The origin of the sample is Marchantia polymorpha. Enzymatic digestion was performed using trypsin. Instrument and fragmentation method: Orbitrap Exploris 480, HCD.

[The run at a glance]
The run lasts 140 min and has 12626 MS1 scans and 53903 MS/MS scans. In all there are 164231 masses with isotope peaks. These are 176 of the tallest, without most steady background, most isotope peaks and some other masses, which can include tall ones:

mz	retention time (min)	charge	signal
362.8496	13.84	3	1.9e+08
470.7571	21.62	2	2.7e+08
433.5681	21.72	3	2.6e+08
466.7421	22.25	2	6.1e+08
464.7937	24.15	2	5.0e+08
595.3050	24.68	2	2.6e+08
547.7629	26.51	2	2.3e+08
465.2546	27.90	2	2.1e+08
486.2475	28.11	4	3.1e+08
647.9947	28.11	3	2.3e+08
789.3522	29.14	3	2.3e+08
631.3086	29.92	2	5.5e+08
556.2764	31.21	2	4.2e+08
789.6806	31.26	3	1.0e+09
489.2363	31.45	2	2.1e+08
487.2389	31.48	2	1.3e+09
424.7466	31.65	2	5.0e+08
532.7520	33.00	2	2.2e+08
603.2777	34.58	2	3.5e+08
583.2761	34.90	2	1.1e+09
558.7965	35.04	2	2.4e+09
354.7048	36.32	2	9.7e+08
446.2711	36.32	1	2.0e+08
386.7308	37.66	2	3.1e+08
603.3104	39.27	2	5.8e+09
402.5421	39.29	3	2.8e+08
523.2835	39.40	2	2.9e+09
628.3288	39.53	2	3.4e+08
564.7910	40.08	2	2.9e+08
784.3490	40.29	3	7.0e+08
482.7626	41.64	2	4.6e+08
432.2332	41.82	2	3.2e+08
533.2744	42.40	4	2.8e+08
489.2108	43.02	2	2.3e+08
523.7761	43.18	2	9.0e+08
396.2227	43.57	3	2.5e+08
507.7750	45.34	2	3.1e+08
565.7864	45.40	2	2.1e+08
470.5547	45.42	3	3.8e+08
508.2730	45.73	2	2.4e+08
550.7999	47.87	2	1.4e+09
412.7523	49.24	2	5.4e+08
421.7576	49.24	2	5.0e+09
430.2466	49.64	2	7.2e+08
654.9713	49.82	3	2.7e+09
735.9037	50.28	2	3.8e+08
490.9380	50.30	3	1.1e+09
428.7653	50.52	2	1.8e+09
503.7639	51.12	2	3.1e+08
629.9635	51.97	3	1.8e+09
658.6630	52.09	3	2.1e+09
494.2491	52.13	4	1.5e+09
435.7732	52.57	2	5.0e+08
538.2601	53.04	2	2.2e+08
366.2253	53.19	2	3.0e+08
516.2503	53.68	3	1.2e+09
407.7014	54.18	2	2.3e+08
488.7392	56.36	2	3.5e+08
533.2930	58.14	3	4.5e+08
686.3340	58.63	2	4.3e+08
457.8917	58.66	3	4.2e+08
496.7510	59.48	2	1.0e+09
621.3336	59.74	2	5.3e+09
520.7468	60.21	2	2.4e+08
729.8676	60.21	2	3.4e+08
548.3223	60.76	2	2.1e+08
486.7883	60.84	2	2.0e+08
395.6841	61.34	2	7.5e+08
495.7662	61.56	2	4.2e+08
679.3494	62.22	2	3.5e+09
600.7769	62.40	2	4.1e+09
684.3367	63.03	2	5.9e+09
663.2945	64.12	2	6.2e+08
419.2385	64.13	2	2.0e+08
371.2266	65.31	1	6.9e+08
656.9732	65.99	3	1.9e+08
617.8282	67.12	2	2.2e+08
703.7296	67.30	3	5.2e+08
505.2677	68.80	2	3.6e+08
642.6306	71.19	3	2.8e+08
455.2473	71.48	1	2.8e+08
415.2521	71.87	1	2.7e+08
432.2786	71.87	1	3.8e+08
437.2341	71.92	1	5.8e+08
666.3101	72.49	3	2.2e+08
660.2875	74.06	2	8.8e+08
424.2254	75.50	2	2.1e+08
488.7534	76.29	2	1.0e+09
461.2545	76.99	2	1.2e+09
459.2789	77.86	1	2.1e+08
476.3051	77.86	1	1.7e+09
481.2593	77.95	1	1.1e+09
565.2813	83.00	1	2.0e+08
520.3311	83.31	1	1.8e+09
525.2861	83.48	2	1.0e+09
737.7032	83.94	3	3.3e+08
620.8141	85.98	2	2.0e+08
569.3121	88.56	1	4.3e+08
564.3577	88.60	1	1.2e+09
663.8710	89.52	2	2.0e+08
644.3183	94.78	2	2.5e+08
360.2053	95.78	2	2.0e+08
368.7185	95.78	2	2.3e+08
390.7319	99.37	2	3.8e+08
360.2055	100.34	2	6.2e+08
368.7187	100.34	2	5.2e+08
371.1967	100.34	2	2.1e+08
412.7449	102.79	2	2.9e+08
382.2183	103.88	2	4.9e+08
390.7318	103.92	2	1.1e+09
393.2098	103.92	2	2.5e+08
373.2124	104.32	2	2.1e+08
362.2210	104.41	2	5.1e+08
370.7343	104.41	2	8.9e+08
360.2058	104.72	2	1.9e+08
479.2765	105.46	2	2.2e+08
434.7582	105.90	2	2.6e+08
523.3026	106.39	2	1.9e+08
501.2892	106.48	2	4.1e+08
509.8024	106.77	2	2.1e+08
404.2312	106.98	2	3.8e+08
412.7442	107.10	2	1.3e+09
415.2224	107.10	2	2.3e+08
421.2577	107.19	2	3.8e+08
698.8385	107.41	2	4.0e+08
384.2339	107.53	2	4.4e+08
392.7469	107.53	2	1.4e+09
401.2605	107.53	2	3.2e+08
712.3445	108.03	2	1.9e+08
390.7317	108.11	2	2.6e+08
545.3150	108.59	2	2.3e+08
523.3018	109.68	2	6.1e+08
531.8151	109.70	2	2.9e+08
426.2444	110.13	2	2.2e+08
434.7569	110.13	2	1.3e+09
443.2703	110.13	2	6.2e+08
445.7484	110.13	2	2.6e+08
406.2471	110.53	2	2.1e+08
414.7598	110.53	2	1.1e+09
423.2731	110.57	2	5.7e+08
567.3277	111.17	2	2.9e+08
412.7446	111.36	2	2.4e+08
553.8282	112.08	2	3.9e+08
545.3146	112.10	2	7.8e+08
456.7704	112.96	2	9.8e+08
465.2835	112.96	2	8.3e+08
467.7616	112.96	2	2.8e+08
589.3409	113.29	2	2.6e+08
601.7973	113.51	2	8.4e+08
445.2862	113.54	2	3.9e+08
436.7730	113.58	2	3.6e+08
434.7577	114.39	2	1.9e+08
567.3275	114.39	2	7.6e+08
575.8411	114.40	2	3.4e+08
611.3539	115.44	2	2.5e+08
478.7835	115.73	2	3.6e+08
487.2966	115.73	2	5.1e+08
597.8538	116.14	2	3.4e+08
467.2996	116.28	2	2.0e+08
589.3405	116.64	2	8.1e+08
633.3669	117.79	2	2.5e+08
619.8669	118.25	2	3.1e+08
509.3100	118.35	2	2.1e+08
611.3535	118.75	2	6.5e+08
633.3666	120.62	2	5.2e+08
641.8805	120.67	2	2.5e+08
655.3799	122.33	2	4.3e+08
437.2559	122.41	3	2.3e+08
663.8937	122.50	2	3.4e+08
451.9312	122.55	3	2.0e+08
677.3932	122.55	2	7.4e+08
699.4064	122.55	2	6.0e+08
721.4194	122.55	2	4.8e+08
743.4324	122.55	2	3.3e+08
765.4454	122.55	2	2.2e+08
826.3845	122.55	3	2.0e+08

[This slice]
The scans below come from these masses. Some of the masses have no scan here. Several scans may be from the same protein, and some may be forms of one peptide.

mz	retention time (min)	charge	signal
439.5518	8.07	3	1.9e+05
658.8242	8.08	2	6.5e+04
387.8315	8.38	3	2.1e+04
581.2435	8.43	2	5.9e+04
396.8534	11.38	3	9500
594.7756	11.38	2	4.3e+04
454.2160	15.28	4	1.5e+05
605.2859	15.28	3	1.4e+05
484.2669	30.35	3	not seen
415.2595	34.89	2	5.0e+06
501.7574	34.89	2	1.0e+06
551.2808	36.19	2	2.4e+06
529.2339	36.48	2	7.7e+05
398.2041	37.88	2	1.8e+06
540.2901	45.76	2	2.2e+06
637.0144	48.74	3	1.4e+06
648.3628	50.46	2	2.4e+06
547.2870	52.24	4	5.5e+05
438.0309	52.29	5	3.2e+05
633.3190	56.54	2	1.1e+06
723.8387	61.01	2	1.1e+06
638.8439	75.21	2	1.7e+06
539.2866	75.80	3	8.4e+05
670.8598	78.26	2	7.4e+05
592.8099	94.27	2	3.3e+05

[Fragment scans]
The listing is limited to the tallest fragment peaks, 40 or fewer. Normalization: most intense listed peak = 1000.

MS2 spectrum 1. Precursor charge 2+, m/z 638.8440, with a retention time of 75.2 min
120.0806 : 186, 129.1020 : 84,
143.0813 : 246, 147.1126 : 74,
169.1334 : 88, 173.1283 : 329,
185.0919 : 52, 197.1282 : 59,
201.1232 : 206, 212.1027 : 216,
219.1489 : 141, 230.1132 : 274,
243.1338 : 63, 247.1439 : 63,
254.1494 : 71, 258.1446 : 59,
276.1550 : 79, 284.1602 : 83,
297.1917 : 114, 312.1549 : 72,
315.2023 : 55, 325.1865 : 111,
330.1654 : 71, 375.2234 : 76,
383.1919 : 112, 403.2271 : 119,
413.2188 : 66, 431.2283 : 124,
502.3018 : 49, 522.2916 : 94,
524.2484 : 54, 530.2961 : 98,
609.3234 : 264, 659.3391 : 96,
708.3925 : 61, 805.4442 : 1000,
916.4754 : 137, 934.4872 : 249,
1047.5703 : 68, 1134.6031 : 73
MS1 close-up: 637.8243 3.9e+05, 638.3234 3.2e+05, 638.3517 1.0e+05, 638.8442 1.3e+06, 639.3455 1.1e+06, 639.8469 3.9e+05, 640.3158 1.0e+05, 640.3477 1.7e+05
Fragment matches: 805.44 -> y7, 173.13 -> internal SL-CO, 230.11 -> b3, 609.32 -> y5, 934.49 -> y8, 143.08 -> b2, 212.10 -> b3-H2O, 201.12 -> internal SL, 120.08 -> F immonium, 219.15 -> internal FV-CO, 916.48 -> y8-H2O, 431.23 -> internal PVSF, 403.23 -> y7^2, 325.19 -> b4-H2O, 530.30 -> internal PVSFV, 659.34 -> internal PVSFVE, 522.29 -> y4, 169.13 -> internal PV-CO, 129.10 -> y1-H2O, 284.16 -> internal PVS, 276.16 -> y2, 375.22 -> y3, 147.11 -> y1, 1134.60 -> y10, 312.15 -> internal SLE-H2O, 330.17 -> internal SLE, 1047.57 -> y9, 243.13 -> internal LE, 247.14 -> internal FV, 708.39 -> y6, 197.13 -> internal PV, 258.14 -> y2-H2O
Possible peptides:
#1 AASLEPVSFVEK, confident
Source protein: RNA helicase (Mp_4g08260, A0AAF6B7P4)

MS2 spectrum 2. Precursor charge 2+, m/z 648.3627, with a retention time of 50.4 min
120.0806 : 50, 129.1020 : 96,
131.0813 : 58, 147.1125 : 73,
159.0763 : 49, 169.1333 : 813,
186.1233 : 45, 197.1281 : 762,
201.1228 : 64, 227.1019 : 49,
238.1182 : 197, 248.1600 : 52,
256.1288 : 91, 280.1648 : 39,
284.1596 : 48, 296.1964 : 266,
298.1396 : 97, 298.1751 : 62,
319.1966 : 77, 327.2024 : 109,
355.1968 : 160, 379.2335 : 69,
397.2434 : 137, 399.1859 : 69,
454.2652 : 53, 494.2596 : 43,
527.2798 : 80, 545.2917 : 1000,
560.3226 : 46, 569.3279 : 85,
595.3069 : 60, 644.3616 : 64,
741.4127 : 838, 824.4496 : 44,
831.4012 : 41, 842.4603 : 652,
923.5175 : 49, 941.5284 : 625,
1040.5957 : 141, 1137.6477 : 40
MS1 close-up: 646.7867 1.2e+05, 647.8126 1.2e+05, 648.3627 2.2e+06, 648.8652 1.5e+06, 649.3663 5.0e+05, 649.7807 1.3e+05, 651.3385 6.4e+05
Fragment matches: 545.29 -> y5, 741.41 -> y7, 169.13 -> internal PV-CO, 197.13 -> internal PV, 842.46 -> y8, 941.53 -> y9, 296.20 -> internal PVV, 238.12 -> b3-H2O, 355.20 -> b4, 1040.60 -> y10, 397.24 -> internal PVVT, 327.20 -> a4, 298.14 -> internal PEA, 129.10 -> y1-H2O, 256.13 -> b3, 569.33 -> y11^2, 527.28 -> y5-H2O, 319.20 -> y3, 147.11 -> y1, 399.19 -> internal PEAT, 644.36 -> y6, 201.12 -> internal VT, 298.18 -> internal VTP, 595.31 -> internal PVPEAT, 131.08 -> a2, 454.27 -> b5, 248.16 -> y2, 159.08 -> b2, 227.10 -> internal PE, 923.52 -> y9-H2O, 284.16 -> internal SPV, 560.32 -> y11-H2O^2, 824.45 -> y8-H2O, 494.26 -> internal PVPEA, 1137.65 -> y11, 280.16 -> internal VTP-H2O
Possible peptides:
#1 ASPVVTPVPEATK, confident
Source protein: Proton pump-interactor 1 (AXG93_4280s1100, A0A176WN40)

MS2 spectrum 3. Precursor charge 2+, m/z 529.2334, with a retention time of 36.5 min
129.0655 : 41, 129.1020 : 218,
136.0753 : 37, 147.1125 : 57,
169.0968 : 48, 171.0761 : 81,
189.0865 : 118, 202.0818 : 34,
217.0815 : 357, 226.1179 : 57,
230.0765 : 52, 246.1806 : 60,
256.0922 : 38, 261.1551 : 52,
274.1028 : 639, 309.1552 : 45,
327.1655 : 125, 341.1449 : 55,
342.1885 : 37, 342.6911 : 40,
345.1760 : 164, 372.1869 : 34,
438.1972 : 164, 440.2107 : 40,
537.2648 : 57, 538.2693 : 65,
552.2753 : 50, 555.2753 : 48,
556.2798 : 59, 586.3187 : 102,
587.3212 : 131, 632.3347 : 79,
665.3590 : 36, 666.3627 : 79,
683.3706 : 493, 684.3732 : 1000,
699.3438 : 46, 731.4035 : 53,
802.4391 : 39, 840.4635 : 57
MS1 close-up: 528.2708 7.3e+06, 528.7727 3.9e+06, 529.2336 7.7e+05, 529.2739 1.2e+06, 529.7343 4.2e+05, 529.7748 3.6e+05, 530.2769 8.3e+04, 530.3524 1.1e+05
Fragment matches: 129.10 -> y1-H2O, 147.11 -> y1, 230.08 -> b2, 261.16 -> y2, 552.28 -> y4, 699.34 -> y5, 136.08 -> Y immonium, 202.08 -> a2, 372.19 -> y3-NH3
Possible peptides:
#1 NDEFYQNK, fairly confident
Source protein: Proton pump-interactor 1 (AXG93_4280s1100, A0A176WN40)

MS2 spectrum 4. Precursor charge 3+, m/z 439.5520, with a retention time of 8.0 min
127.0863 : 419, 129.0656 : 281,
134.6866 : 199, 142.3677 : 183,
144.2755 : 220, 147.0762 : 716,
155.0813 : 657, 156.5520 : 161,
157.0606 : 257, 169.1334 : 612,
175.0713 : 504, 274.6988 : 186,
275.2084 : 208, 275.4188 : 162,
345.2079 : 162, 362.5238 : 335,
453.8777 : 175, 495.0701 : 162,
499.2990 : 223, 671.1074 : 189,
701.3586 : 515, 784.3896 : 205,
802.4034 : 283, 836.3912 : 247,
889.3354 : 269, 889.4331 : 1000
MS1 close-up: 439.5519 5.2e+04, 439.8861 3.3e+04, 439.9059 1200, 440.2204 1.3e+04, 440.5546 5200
Fragment matches: 889.43 -> y8, 147.08 -> a2, 155.08 -> internal GP, 701.36 -> y6, 175.07 -> b2, 127.09 -> internal GP-CO, 362.52 -> y10^3, 802.40 -> y7, 157.06 -> b2-H2O, 499.30 -> y4, 275.21 -> y2, 784.39 -> y7-H2O
Possible peptides:
#1 SSGPVSTSDSHKK, confident
Source protein: Proton pump-interactor 1 (AXG93_4280s1100, A0A176WN40)

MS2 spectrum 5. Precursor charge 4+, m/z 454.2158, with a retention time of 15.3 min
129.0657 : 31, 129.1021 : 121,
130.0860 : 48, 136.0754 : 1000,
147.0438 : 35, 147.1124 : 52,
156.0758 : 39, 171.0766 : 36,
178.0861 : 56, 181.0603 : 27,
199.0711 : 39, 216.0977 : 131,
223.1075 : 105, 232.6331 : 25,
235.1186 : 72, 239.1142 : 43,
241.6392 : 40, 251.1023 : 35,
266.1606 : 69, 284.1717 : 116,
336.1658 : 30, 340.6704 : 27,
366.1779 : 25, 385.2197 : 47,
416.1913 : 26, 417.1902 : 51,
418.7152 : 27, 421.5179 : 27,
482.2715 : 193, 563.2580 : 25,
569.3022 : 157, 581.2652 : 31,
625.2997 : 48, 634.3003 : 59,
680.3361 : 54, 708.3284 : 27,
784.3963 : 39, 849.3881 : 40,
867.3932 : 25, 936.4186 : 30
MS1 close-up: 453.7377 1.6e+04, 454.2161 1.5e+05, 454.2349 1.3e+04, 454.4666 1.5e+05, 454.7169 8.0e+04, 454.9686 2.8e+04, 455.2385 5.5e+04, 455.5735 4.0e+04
Fragment matches: 136.08 -> Y immonium, 482.27 -> y4, 569.30 -> y5, 216.10 -> internal SQ, 129.10 -> y1-H2O, 284.17 -> y2, 223.11 -> a2, 235.12 -> internal PH, 266.16 -> y2-H2O, 634.30 -> y12^2, 680.34 -> y6-NH3, 147.11 -> y1, 625.30 -> y12-H2O^2, 130.09 -> y1-NH3, 385.22 -> y3, 239.11 -> internal HT, 241.64 -> y4^2, 784.40 -> y7, 251.10 -> b2, 581.27 -> internal PHTSSA, 336.17 -> internal PHT, 340.67 -> y6-NH3^2, 232.63 -> y4-H2O^2
Possible peptides:
#1 YSQAPHTSSASQSPTHK, confident
Source protein: Protein kinase domain-containing protein (AXG93_3310s1170, A0A176W0X2)

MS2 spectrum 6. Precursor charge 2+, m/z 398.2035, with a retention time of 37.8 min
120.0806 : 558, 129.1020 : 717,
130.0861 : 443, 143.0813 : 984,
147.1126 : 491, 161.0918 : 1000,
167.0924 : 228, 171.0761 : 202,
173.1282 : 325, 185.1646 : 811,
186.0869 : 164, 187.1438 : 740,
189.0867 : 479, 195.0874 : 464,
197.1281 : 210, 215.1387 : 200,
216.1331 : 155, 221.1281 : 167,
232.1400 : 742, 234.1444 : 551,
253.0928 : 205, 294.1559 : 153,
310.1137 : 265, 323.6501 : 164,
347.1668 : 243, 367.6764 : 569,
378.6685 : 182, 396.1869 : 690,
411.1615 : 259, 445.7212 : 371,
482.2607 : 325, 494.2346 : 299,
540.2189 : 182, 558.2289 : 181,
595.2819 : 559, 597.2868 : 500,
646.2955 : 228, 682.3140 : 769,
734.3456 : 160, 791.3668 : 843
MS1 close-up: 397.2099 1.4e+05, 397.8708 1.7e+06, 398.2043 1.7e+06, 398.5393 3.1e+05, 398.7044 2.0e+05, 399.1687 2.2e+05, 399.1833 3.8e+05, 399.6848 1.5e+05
Fragment matches: 682.31 -> y6, 232.14 -> y2, 595.28 -> y5, 120.08 -> F immonium, 173.13 -> a2, 494.23 -> y4, 347.17 -> y3
Possible peptides:
#1 LSTFDGR, confident
Source protein: Proton pump-interactor 1 (AXG93_4280s1100, A0A176WN40)

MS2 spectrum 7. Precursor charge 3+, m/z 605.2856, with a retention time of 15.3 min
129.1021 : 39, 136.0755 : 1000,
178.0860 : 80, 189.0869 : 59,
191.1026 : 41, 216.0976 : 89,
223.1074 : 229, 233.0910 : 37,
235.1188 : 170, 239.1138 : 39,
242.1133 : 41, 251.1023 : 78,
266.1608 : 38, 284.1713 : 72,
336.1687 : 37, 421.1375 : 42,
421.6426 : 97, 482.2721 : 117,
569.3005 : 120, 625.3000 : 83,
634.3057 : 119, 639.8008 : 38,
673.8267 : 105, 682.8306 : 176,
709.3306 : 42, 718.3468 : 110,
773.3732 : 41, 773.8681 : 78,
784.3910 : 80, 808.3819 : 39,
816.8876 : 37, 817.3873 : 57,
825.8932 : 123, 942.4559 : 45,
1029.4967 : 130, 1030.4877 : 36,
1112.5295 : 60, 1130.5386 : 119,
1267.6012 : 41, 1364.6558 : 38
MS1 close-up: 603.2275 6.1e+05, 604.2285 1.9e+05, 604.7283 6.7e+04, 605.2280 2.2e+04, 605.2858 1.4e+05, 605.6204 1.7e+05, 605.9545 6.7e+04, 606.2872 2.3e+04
Same neutral mass as scan 5, at another charge and at about the same time. The peaks in common include that scan's b2, y2, y4, y5, y7 and y12^2.
Fragment matches: 136.08 -> Y immonium, 223.11 -> a2, 682.83 -> y13^2, 235.12 -> internal PH, 1029.50 -> y10, 825.89 -> y16^2, 569.30 -> y5, 634.31 -> y12^2, 1130.54 -> y11, 482.27 -> y4, 718.35 -> y14^2, 673.83 -> y13-H2O^2, 216.10 -> internal SQ, 625.30 -> y12-H2O^2, 784.39 -> y7, 773.87 -> y15-NH3^2, 251.10 -> b2, 284.17 -> y2, 1112.53 -> y11-H2O, 189.09 -> internal TS, 817.39 -> y16-NH3^2, 942.46 -> y9, 773.37 -> y15-H2O^2, 1267.60 -> y12, 239.11 -> internal HT, 129.10 -> y1-H2O, 1364.66 -> y13, 266.16 -> y2-H2O, 233.09 -> b2-H2O, 816.89 -> y16-H2O^2, 336.17 -> internal PHT
Possible peptides:
#1 YSQAPHTSSASQSPTHK, confident
Source protein: Protein kinase domain-containing protein (AXG93_3310s1170, A0A176W0X2)

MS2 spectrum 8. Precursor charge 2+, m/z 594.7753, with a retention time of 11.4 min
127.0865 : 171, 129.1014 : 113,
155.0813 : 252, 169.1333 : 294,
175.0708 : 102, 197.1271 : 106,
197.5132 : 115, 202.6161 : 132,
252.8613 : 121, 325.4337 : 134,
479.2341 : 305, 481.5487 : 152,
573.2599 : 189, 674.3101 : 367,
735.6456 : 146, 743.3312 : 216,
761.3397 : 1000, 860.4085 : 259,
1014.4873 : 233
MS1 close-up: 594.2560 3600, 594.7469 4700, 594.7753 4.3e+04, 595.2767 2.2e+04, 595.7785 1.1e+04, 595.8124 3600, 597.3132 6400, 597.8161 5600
Relative to scan 4, this peptide measures about 128.10 Da lighter. The peaks in common include scan 4's b2. Moved by the same mass: that scan's y6 to 573.26 (y5 here), y7 to 674.31 (y6 here), y8 to 761.34 (y7 here).
Fragment matches: 761.34 -> y7, 674.31 -> y6, 479.23 -> y9^2, 169.13 -> internal PV-CO, 860.41 -> y8, 155.08 -> internal GP, 1014.49 -> y10, 743.33 -> y7-H2O, 573.26 -> y5, 127.09 -> internal GP-CO, 129.10 -> y1-H2O, 197.13 -> internal PV, 175.07 -> b2
Possible peptides:
#1 SSGPVSTSDSHK, confident
Source protein: Proton pump-interactor 1 (AXG93_4280s1100, A0A176WN40)

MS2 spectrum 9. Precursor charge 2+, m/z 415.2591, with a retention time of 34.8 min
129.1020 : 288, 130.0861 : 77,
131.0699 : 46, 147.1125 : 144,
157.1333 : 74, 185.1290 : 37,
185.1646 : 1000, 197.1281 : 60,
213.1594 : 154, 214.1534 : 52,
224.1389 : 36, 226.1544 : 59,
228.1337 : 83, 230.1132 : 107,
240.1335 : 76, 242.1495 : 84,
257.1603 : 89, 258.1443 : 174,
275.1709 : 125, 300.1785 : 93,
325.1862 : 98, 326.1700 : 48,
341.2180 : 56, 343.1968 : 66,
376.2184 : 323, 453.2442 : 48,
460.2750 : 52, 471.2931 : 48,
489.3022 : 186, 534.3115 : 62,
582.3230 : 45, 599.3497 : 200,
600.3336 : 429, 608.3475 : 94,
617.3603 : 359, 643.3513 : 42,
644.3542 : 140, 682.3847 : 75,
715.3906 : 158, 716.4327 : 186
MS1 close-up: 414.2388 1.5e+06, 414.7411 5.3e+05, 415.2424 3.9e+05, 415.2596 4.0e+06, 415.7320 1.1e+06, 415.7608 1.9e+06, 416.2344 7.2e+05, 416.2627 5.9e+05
Fragment matches: 185.16 -> a2, 600.33 -> y5-NH3, 617.36 -> y5, 129.10 -> y1-H2O, 599.35 -> y5-H2O, 716.43 -> y6, 489.30 -> y4, 258.14 -> y2-NH3, 213.16 -> b2, 147.11 -> y1, 275.17 -> y2, 230.11 -> internal QT, 325.19 -> internal QTL-H2O, 300.18 -> y5-H2O^2, 257.16 -> y2-H2O, 242.15 -> internal LQ, 228.13 -> internal VQ, 130.09 -> y1-NH3, 343.20 -> internal QTL, 341.22 -> b3, 214.15 -> internal LQ-CO, 471.29 -> y4-H2O
Possible peptides:
#1 IVQTLQK, fairly confident
Source protein: Protein N-terminal asparagine amidohydrolase (AXG93_2651s1110, A0A176WKK6)

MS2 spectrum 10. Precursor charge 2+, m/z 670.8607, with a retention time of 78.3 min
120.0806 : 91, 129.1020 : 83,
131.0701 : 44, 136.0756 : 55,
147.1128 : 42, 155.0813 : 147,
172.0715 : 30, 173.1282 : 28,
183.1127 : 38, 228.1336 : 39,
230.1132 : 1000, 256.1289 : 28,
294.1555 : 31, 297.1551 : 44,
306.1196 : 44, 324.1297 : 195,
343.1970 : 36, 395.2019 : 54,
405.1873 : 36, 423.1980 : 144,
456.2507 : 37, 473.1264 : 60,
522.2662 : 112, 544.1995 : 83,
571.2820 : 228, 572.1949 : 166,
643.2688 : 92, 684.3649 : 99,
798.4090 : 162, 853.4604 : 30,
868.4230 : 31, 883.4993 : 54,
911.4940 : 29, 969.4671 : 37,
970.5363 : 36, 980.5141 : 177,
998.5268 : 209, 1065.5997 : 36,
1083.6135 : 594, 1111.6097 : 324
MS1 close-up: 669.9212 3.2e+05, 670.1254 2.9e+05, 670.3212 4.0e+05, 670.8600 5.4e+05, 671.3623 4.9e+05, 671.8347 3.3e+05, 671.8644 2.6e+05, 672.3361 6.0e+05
Fragment matches: 230.11 -> y3, 1083.61 -> a10, 1111.61 -> b10, 571.28 -> b5, 998.53 -> b9, 980.51 -> b9-H2O, 798.41 -> b7, 155.08 -> internal PG, 684.36 -> b6, 883.50 -> a8, 228.13 -> internal IN, 456.25 -> b4, 970.54 -> a9, 343.20 -> y4, 911.49 -> b8
Possible peptides:
#1 RTPTDINISLPGG, confident
Source protein: AT-hook motif nuclear-localized protein (AXG93_1774s1450, A0A176W3J4)

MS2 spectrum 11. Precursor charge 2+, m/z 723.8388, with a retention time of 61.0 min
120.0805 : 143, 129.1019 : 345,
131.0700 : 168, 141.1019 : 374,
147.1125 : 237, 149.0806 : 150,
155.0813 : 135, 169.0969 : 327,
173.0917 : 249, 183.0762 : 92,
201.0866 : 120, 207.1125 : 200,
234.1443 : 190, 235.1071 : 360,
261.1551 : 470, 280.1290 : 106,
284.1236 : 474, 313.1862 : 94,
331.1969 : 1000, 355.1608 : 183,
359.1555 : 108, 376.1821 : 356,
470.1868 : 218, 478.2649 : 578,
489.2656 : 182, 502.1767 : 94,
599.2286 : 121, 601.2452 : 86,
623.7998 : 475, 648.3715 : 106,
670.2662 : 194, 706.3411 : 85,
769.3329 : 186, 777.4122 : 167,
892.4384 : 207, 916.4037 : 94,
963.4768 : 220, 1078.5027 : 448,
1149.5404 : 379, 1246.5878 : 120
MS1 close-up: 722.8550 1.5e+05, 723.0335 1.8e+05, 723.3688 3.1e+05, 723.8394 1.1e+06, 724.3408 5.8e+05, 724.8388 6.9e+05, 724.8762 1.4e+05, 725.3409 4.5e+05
Fragment matches: 331.20 -> y3, 478.26 -> y4, 623.80 -> y12^2, 284.12 -> internal PAD, 1078.50 -> y10, 1149.54 -> y11, 141.10 -> internal AP-CO, 129.10 -> y1-H2O, 169.10 -> internal AP, 173.09 -> a2, 147.11 -> y1, 963.48 -> y9, 470.19 -> internal PADAD, 892.44 -> y8, 670.27 -> b7, 234.14 -> y2, 355.16 -> internal APAD, 777.41 -> y7, 120.08 -> F immonium, 599.23 -> internal PADADE, 1246.59 -> y12, 201.09 -> b2, 648.37 -> y6, 280.13 -> b3-H2O, 313.19 -> y3-H2O, 183.08 -> b2-H2O
Possible peptides:
#1 EAPADADEAVFPSK, confident
Source protein: RNA helicase (Mp_4g08260, A0AAF6B7P4)

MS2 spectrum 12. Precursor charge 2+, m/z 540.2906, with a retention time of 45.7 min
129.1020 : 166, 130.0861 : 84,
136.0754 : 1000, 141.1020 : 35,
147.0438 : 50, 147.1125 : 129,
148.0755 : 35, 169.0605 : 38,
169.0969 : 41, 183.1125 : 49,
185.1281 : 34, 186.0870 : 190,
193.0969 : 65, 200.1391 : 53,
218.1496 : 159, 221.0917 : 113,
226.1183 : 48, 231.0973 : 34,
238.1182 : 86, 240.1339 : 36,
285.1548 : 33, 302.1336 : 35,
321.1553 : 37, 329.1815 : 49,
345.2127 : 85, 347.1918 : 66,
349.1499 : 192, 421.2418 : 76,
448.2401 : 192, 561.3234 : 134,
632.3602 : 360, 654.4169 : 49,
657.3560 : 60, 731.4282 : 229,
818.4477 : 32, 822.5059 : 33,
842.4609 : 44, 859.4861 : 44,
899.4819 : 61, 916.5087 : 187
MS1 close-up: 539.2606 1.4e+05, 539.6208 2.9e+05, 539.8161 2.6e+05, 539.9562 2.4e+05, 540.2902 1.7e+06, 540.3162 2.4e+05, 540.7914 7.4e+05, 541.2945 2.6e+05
Fragment matches: 136.08 -> Y immonium, 632.36 -> y6, 731.43 -> y7, 349.15 -> b3, 448.24 -> y4, 186.09 -> internal GQ, 916.51 -> y9, 129.10 -> y1-H2O, 218.15 -> y2, 561.32 -> y5, 147.11 -> y1, 221.09 -> b2, 130.09 -> y1-NH3, 421.24 -> y8-H2O^2, 347.19 -> y3, 193.10 -> a2, 899.48 -> y9-NH3, 200.14 -> y2-H2O, 329.18 -> y3-H2O, 842.46 -> y8-NH3, 859.49 -> y8, 321.16 -> a3, 302.13 -> internal TEA, 231.10 -> internal TE, 185.13 -> internal AL, 285.15 -> internal GQV
Possible peptides:
#1 YGQVALTEAK, confident
Source protein: Uncharacterized protein (AXG93_1862s1150, A0A176W7T6)

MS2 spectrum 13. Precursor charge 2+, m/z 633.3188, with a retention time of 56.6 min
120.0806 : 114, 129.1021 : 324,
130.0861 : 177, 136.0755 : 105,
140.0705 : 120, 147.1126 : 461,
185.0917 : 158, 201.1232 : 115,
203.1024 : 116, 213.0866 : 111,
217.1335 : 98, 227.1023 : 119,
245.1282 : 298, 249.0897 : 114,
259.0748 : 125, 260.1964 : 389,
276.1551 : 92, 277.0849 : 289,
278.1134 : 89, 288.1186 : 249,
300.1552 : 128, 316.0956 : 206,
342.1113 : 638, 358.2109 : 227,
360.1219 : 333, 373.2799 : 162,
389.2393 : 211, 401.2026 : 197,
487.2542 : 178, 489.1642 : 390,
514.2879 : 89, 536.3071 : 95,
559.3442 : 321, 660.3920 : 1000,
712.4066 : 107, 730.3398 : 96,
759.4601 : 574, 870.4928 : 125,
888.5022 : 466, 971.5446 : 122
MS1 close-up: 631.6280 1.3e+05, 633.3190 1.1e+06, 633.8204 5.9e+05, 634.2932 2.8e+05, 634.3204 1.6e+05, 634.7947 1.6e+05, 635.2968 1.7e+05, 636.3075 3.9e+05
Fragment matches: 660.39 -> y6, 759.46 -> y7, 888.50 -> y8, 147.11 -> y1, 489.16 -> b4-H2O, 260.20 -> y2, 360.12 -> b3-H2O, 129.10 -> y1-H2O, 559.34 -> y5, 277.08 -> internal M[+15.9949]E, 288.12 -> internal TGE, 401.20 -> internal TGEI, 130.09 -> y1-NH3, 373.28 -> y3, 300.16 -> internal GEI, 870.49 -> y8-H2O, 259.07 -> internal M[+15.9949]E-H2O, 971.54 -> y9-CH4SO, 203.10 -> a2, 201.12 -> internal VT, 249.09 -> internal TM[+15.9949], 213.09 -> b2-H2O
Possible peptides:
#1 ETM[+15.9949]EVTGEILK, confident
Source protein: Uncharacterized protein (AXG93_3472s1210, A0A176WQB0)

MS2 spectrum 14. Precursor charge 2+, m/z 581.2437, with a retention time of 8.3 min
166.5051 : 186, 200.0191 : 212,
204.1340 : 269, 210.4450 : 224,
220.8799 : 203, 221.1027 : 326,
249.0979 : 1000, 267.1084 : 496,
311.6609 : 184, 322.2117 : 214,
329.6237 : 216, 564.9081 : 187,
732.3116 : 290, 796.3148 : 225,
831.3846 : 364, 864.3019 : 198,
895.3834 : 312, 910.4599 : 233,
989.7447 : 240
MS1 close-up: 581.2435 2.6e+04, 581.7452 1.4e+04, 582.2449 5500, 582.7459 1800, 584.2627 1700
Fragment matches: 249.10 -> b2-H2O, 267.11 -> b2, 831.38 -> y8-CH4SO, 895.38 -> y8, 732.31 -> y7-CH4SO, 204.13 -> y2, 796.31 -> y7
Possible peptides:
#1 EHVSEM[+15.9949]NDGK, fairly confident
Source protein: Uncharacterized protein (AXG93_1862s1150, A0A176W7T6)

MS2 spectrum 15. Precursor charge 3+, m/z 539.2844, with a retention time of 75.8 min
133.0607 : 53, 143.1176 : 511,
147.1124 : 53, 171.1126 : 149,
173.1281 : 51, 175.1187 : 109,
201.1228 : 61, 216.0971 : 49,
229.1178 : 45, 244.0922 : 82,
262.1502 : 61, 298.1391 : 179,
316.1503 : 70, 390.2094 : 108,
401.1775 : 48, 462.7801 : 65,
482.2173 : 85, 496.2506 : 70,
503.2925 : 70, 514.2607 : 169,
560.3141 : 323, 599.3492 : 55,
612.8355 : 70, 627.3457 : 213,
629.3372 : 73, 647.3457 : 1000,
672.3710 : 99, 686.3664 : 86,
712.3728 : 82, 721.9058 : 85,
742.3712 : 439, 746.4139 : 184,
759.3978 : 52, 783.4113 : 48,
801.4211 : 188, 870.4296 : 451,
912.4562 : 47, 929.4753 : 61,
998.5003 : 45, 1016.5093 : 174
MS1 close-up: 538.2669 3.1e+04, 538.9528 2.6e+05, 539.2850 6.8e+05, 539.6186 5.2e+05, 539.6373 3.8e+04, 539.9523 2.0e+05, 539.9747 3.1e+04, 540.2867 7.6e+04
Fragment matches: 647.35 -> y6, 143.12 -> internal GL-CO, 870.43 -> b7, 742.37 -> b6, 560.31 -> y5, 627.35 -> b5, 746.41 -> y7, 514.26 -> b4, 171.11 -> internal GL, 175.12 -> y1, 390.21 -> y3, 244.09 -> internal DQ, 629.34 -> y6-H2O, 503.29 -> y4, 496.25 -> b4-H2O, 201.12 -> internal DL-CO, 262.15 -> y2, 599.35 -> a5, 216.10 -> internal QS, 401.18 -> b3, 229.12 -> internal DL
Possible peptides:
#1 ERDLLDQVSGLQSR, confident
Source protein: Protein kinase domain-containing protein (AXG93_3310s1170, A0A176W0X2)

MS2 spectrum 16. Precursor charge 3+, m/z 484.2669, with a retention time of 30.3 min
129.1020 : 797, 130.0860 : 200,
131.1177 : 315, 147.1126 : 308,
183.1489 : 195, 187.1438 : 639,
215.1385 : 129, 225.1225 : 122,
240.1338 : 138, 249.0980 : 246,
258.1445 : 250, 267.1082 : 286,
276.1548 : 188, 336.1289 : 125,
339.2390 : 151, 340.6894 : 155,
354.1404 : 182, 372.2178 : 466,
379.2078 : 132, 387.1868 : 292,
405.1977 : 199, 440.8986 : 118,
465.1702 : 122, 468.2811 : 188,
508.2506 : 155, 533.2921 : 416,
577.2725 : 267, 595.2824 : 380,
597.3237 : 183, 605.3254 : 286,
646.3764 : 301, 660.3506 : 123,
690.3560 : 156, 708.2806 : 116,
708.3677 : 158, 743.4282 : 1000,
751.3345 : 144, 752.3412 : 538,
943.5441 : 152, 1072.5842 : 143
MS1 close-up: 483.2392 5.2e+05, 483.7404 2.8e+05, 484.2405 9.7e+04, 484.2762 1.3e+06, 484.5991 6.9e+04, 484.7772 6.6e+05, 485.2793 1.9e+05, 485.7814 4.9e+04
Fragment matches: 743.43 -> y6, 129.10 -> y1-H2O, 372.22 -> y6^2, 533.29 -> y4, 595.28 -> b5, 147.11 -> y1, 646.38 -> y5, 387.19 -> y3-H2O, 267.11 -> internal HE, 605.33 -> y10^2, 577.27 -> b5-H2O, 258.14 -> y2-H2O, 249.10 -> internal HE-H2O, 130.09 -> y1-NH3, 405.20 -> y3, 468.28 -> internal PLKE, 276.15 -> y2, 597.32 -> internal PLKEE, 354.14 -> internal HES, 708.37 -> b6, 690.36 -> b6-H2O, 508.25 -> b4, 943.54 -> y8, 339.24 -> internal PLK, 1072.58 -> y9, 379.21 -> b3, 336.13 -> internal HES-H2O, 660.35 -> y11-H2O^2, 225.12 -> b2-NH3
Possible peptides:
#1 IQHESIPLKEEK, confident
Source protein: Proton pump-interactor 1 (AXG93_4280s1100, A0A176WN40)

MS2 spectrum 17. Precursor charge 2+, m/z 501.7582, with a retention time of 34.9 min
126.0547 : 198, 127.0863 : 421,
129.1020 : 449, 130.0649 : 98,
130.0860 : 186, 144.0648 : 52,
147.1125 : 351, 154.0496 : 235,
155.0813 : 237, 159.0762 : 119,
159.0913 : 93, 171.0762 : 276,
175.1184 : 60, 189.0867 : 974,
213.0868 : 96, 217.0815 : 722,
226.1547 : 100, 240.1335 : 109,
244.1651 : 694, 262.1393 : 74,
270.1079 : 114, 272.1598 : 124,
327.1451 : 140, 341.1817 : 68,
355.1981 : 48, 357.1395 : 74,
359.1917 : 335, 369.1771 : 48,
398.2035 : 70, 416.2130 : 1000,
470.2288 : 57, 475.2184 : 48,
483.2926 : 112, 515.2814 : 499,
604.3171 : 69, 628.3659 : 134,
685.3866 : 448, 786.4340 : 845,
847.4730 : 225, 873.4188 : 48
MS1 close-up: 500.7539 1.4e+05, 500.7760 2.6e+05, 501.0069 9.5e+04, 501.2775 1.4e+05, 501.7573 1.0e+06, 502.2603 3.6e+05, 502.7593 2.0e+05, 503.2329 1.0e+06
Fragment matches: 416.21 -> y4, 189.09 -> a2, 786.43 -> y8, 217.08 -> b2, 515.28 -> y5, 129.10 -> y1-H2O, 685.39 -> y7, 127.09 -> internal GP-CO, 147.11 -> y1, 359.19 -> y3, 155.08 -> internal GP, 130.09 -> y1-NH3, 628.37 -> y6, 272.16 -> internal TGL, 159.08 -> internal TG, 270.11 -> internal GPD, 213.09 -> internal PD, 357.14 -> b4-H2O, 262.14 -> y2, 398.20 -> y4-H2O, 341.18 -> y3-H2O, 470.23 -> b5-H2O, 369.18 -> internal VGPD
Possible peptides:
#1 SETGLVGPDK, confident
Source protein: RNA helicase (Mp_4g08260, A0AAF6B7P4)

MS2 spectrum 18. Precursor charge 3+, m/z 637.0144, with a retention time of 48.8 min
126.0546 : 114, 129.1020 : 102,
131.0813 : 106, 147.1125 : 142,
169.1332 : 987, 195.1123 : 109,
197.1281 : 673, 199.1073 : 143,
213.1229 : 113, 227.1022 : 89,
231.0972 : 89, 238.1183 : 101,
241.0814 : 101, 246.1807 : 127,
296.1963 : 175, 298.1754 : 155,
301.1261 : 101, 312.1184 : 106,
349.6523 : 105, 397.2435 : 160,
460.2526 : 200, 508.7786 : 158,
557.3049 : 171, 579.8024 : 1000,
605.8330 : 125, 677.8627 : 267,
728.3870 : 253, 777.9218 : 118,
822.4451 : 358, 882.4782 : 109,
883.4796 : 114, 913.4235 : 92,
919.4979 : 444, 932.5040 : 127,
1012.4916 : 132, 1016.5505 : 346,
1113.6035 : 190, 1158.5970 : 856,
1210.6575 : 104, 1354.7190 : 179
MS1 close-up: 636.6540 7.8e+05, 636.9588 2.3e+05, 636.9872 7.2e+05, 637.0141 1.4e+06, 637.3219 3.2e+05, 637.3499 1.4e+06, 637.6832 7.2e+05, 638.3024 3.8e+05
Compared with scan 2, this peptide measures about 613.31 Da heavier. Recurring here: that scan's y1. Moved by the same mass: scan 2's y3 to 932.50 (y8 here), y5 to 1158.60 (y10 here), y7 to 1354.72 (y12 here).
Fragment matches: 579.80 -> y10^2, 169.13 -> internal PV-CO, 1158.60 -> y10, 197.13 -> internal PV, 919.50 -> y17^2, 677.86 -> y12^2, 728.39 -> y13^2, 1354.72 -> y12, 296.20 -> internal PVV, 397.24 -> internal PVVT, 298.18 -> internal VTP, 199.11 -> internal TP, 147.11 -> y1, 246.18 -> y2, 932.50 -> y8, 777.92 -> y14^2, 131.08 -> a2, 129.10 -> y1-H2O, 238.12 -> b3-H2O, 227.10 -> internal PE
Possible peptides:
#1 ASPVVTPVPEATKQEEVK, fairly confident
Source protein: Proton pump-interactor 1 (AXG93_4280s1100, A0A176WN40)
Likely interfering peptide: EEASSPPPPPPPSPTPAPR (3+), giving 822.45 -> y8, 1016.55 -> y10, 1113.60 -> y11, 1210.66 -> y12

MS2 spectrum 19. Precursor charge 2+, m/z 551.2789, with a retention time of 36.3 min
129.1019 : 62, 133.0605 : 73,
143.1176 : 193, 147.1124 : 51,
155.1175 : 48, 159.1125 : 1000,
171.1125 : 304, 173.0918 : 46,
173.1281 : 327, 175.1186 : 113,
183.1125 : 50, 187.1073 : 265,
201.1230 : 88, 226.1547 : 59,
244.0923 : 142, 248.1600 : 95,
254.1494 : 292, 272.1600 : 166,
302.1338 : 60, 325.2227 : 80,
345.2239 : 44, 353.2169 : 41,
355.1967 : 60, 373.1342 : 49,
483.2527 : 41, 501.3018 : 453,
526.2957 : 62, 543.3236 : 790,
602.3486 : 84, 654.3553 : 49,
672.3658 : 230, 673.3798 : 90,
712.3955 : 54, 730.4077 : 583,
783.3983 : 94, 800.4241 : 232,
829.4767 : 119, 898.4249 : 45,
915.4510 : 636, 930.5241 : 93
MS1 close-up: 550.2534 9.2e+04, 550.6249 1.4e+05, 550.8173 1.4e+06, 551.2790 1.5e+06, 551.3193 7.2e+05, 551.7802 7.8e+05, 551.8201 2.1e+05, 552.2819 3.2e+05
Fragment matches: 159.11 -> a2, 543.32 -> y5, 915.45 -> y8, 187.11 -> b2, 800.42 -> y7, 672.37 -> y6, 244.09 -> internal DQ, 175.12 -> y1, 783.40 -> y7-NH3, 526.30 -> y5-NH3, 302.13 -> b3, 654.36 -> y6-H2O, 373.13 -> internal DQE, 898.42 -> y8-NH3, 345.22 -> y3
Possible peptides:
#1 SVDQEPTGIR, confident
Source protein: RNA helicase (Mp_4g08260, A0AAF6B7P4)
Likely interfering peptide: VATVGATPGVTK (2+), giving 147.11 -> y1, 171.11 -> b2, 248.16 -> y2, 272.16 -> b3, 501.30 -> y5, 602.35 -> y6, 730.41 -> y8, 829.48 -> y9, 930.52 -> y10

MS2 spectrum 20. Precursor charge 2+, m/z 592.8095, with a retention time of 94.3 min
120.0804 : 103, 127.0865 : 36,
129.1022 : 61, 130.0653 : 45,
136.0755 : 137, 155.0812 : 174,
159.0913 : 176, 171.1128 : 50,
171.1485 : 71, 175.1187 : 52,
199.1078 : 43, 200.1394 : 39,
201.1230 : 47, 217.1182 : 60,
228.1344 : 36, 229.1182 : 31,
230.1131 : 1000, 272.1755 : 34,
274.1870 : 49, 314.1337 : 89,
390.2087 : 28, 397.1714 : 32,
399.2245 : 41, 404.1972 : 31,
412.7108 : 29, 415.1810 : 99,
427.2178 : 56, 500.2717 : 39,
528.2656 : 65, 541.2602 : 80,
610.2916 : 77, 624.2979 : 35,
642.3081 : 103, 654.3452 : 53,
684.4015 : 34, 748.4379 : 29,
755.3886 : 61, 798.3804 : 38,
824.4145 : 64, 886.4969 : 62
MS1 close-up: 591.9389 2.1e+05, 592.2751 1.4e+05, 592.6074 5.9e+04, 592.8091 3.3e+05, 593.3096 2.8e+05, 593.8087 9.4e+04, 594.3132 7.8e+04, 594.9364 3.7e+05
Against scan 10, the neutral mass is about 156.10 Da lighter. Shared peaks include that scan's y3. Shifted by that mass: scan 10's b5 to 415.18 (b4 here), b6 to 528.27 (b5 here), b7 to 642.31 (b6 here), b8 to 755.39 (b7 here).
Fragment matches: 230.11 -> y3, 155.08 -> internal PG, 642.31 -> b6, 415.18 -> b4, 314.13 -> internal PTD, 541.26 -> internal PTDIN, 528.27 -> b5, 824.41 -> b8-H2O, 755.39 -> b7, 427.22 -> internal PTDI, 654.35 -> internal PTDINI, 171.11 -> a2, 201.12 -> internal IS, 199.11 -> b2, 500.27 -> a5, 200.14 -> internal IN-CO, 228.13 -> internal IN, 127.09 -> internal PG-CO, 624.30 -> b6-H2O, 397.17 -> b4-H2O, 229.12 -> internal DI
Possible peptides:
#1 TPTDINISLPGG, fairly confident
Source protein: AT-hook motif nuclear-localized protein (AXG93_1774s1450, A0A176W3J4)

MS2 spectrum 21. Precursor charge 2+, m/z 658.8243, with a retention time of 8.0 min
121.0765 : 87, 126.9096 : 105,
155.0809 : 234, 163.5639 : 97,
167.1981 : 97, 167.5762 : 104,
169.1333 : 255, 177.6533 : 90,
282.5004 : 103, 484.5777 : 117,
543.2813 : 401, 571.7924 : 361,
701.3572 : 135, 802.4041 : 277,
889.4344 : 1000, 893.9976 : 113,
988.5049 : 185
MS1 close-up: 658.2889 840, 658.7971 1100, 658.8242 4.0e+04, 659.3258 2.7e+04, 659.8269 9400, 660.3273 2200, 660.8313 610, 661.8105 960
Same neutral mass as scan 4, in a different charge state and at about the same time. Recurring here: scan 4's y6, y7 and y8.
Fragment matches: 889.43 -> y8, 543.28 -> y10^2, 571.79 -> y11^2, 802.40 -> y7, 155.08 -> internal GP, 988.50 -> y9, 701.36 -> y6
Possible peptides:
#1 SSGPVSTSDSHKK, confident
Source protein: Proton pump-interactor 1 (AXG93_4280s1100, A0A176WN40)

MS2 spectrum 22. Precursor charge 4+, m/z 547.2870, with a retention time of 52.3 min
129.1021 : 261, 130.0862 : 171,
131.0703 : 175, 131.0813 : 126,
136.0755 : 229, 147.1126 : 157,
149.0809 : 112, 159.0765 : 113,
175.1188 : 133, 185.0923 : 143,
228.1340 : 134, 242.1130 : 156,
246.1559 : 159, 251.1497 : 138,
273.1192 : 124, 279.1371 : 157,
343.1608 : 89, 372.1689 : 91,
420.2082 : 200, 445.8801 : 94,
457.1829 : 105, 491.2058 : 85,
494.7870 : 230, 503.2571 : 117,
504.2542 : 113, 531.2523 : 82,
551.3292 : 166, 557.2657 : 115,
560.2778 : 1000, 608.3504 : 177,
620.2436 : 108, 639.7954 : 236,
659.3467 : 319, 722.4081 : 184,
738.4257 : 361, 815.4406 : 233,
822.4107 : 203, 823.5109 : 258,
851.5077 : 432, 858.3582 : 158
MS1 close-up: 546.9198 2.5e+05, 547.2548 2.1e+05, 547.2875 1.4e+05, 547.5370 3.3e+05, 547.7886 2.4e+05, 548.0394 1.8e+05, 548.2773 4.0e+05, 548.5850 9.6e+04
Fragment matches: 851.51 -> b8, 738.43 -> b7, 129.10 -> y1-H2O, 823.51 -> a8, 815.44 -> b15^2, 494.79 -> b9^2, 420.21 -> y4, 722.41 -> b13^2, 608.35 -> b11^2, 130.09 -> y1-NH3, 551.33 -> b10^2, 858.36 -> y8, 147.11 -> y1, 279.14 -> y5^2, 557.27 -> y5, 445.88 -> y12^3, 372.17 -> y7^2, 343.16 -> internal NLD
Possible peptides:
#1 AIRPVSNIHLNLDADHGSEK, confident
Source protein: Uncharacterized protein (AXG93_3472s1210, A0A176WQB0)

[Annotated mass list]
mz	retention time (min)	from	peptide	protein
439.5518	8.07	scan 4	SSGPVSTSDSHKK	Proton pump-interactor 1 (A0A176WN40)
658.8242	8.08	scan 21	SSGPVSTSDSHKK	Proton pump-interactor 1 (A0A176WN40)
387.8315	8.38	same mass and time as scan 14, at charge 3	EHVSEM[+15.9949]NDGK	Uncharacterized protein (A0A176W7T6)
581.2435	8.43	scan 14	EHVSEM[+15.9949]NDGK	Uncharacterized protein (A0A176W7T6)
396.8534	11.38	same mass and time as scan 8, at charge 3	SSGPVSTSDSHK	Proton pump-interactor 1 (A0A176WN40)
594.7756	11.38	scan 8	SSGPVSTSDSHK	Proton pump-interactor 1 (A0A176WN40)
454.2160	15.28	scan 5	YSQAPHTSSASQSPTHK	Protein kinase domain-containing protein (A0A176W0X2)
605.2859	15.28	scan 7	YSQAPHTSSASQSPTHK	Protein kinase domain-containing protein (A0A176W0X2)
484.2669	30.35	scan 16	IQHESIPLKEEK	Proton pump-interactor 1 (A0A176WN40)
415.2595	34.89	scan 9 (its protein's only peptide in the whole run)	IVQTLQK	Protein N-terminal asparagine amidohydrolase (A0A176WKK6) (rests on one peptide)
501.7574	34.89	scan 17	SETGLVGPDK	RNA helicase (A0AAF6B7P4)
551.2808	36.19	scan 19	SVDQEPTGIR	RNA helicase (A0AAF6B7P4)
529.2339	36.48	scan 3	NDEFYQNK	Proton pump-interactor 1 (A0A176WN40)
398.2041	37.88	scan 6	LSTFDGR	Proton pump-interactor 1 (A0A176WN40)
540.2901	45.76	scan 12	YGQVALTEAK	Uncharacterized protein (A0A176W7T6)
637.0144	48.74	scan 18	ASPVVTPVPEATKQEEVK	Proton pump-interactor 1 (A0A176WN40)
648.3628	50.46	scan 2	ASPVVTPVPEATK	Proton pump-interactor 1 (A0A176WN40)
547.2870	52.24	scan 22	AIRPVSNIHLNLDADHGSEK	Uncharacterized protein (A0A176WQB0)
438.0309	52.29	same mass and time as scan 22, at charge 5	AIRPVSNIHLNLDADHGSEK	Uncharacterized protein (A0A176WQB0)
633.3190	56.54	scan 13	ETM[+15.9949]EVTGEILK	Uncharacterized protein (A0A176WQB0)
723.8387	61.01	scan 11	EAPADADEAVFPSK	RNA helicase (A0AAF6B7P4)
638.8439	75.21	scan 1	AASLEPVSFVEK	RNA helicase (A0AAF6B7P4)
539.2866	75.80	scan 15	ERDLLDQVSGLQSR	Protein kinase domain-containing protein (A0A176W0X2)
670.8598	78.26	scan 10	RTPTDINISLPGG	AT-hook motif nuclear-localized protein (A0A176W3J4)
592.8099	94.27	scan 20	TPTDINISLPGG	AT-hook motif nuclear-localized protein (A0A176W3J4)

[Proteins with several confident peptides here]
- Scans 1, 11, 17 and 19: 4 peptides of RNA helicase (Mp_4g08260, A0AAF6B7P4). These scans cover residues 83-94, 130-143, 181-190 and 212-221 of its 613 residues.
- Scans 2, 3, 4, 6, 8, 16, 18 and 21: 7 peptides of Proton pump-interactor 1 (AXG93_4280s1100, A0A176WN40). These scans cover residues 290-301, 408-415, 470-476, 524-536 and 557-574 of its 742 residues.
- Scans 5, 7 and 15: 2 peptides of Protein kinase domain-containing protein (AXG93_3310s1170, A0A176W0X2). These scans cover residues 642-658 and 738-751 of its 795 residues.
- Scans 10 and 20: 2 peptides of AT-hook motif nuclear-localized protein (AXG93_1774s1450, A0A176W3J4). These scans cover residues 347-359 of its 359 residues.
- Scans 12 and 14: 2 peptides of Uncharacterized protein (AXG93_1862s1150, A0A176W7T6). These scans cover residues 670-689 of its 695 residues.
- Scans 13 and 22: 2 peptides of Uncharacterized protein (AXG93_3472s1210, A0A176WQB0). These scans cover residues 36-46 and 147-166 of its 331 residues.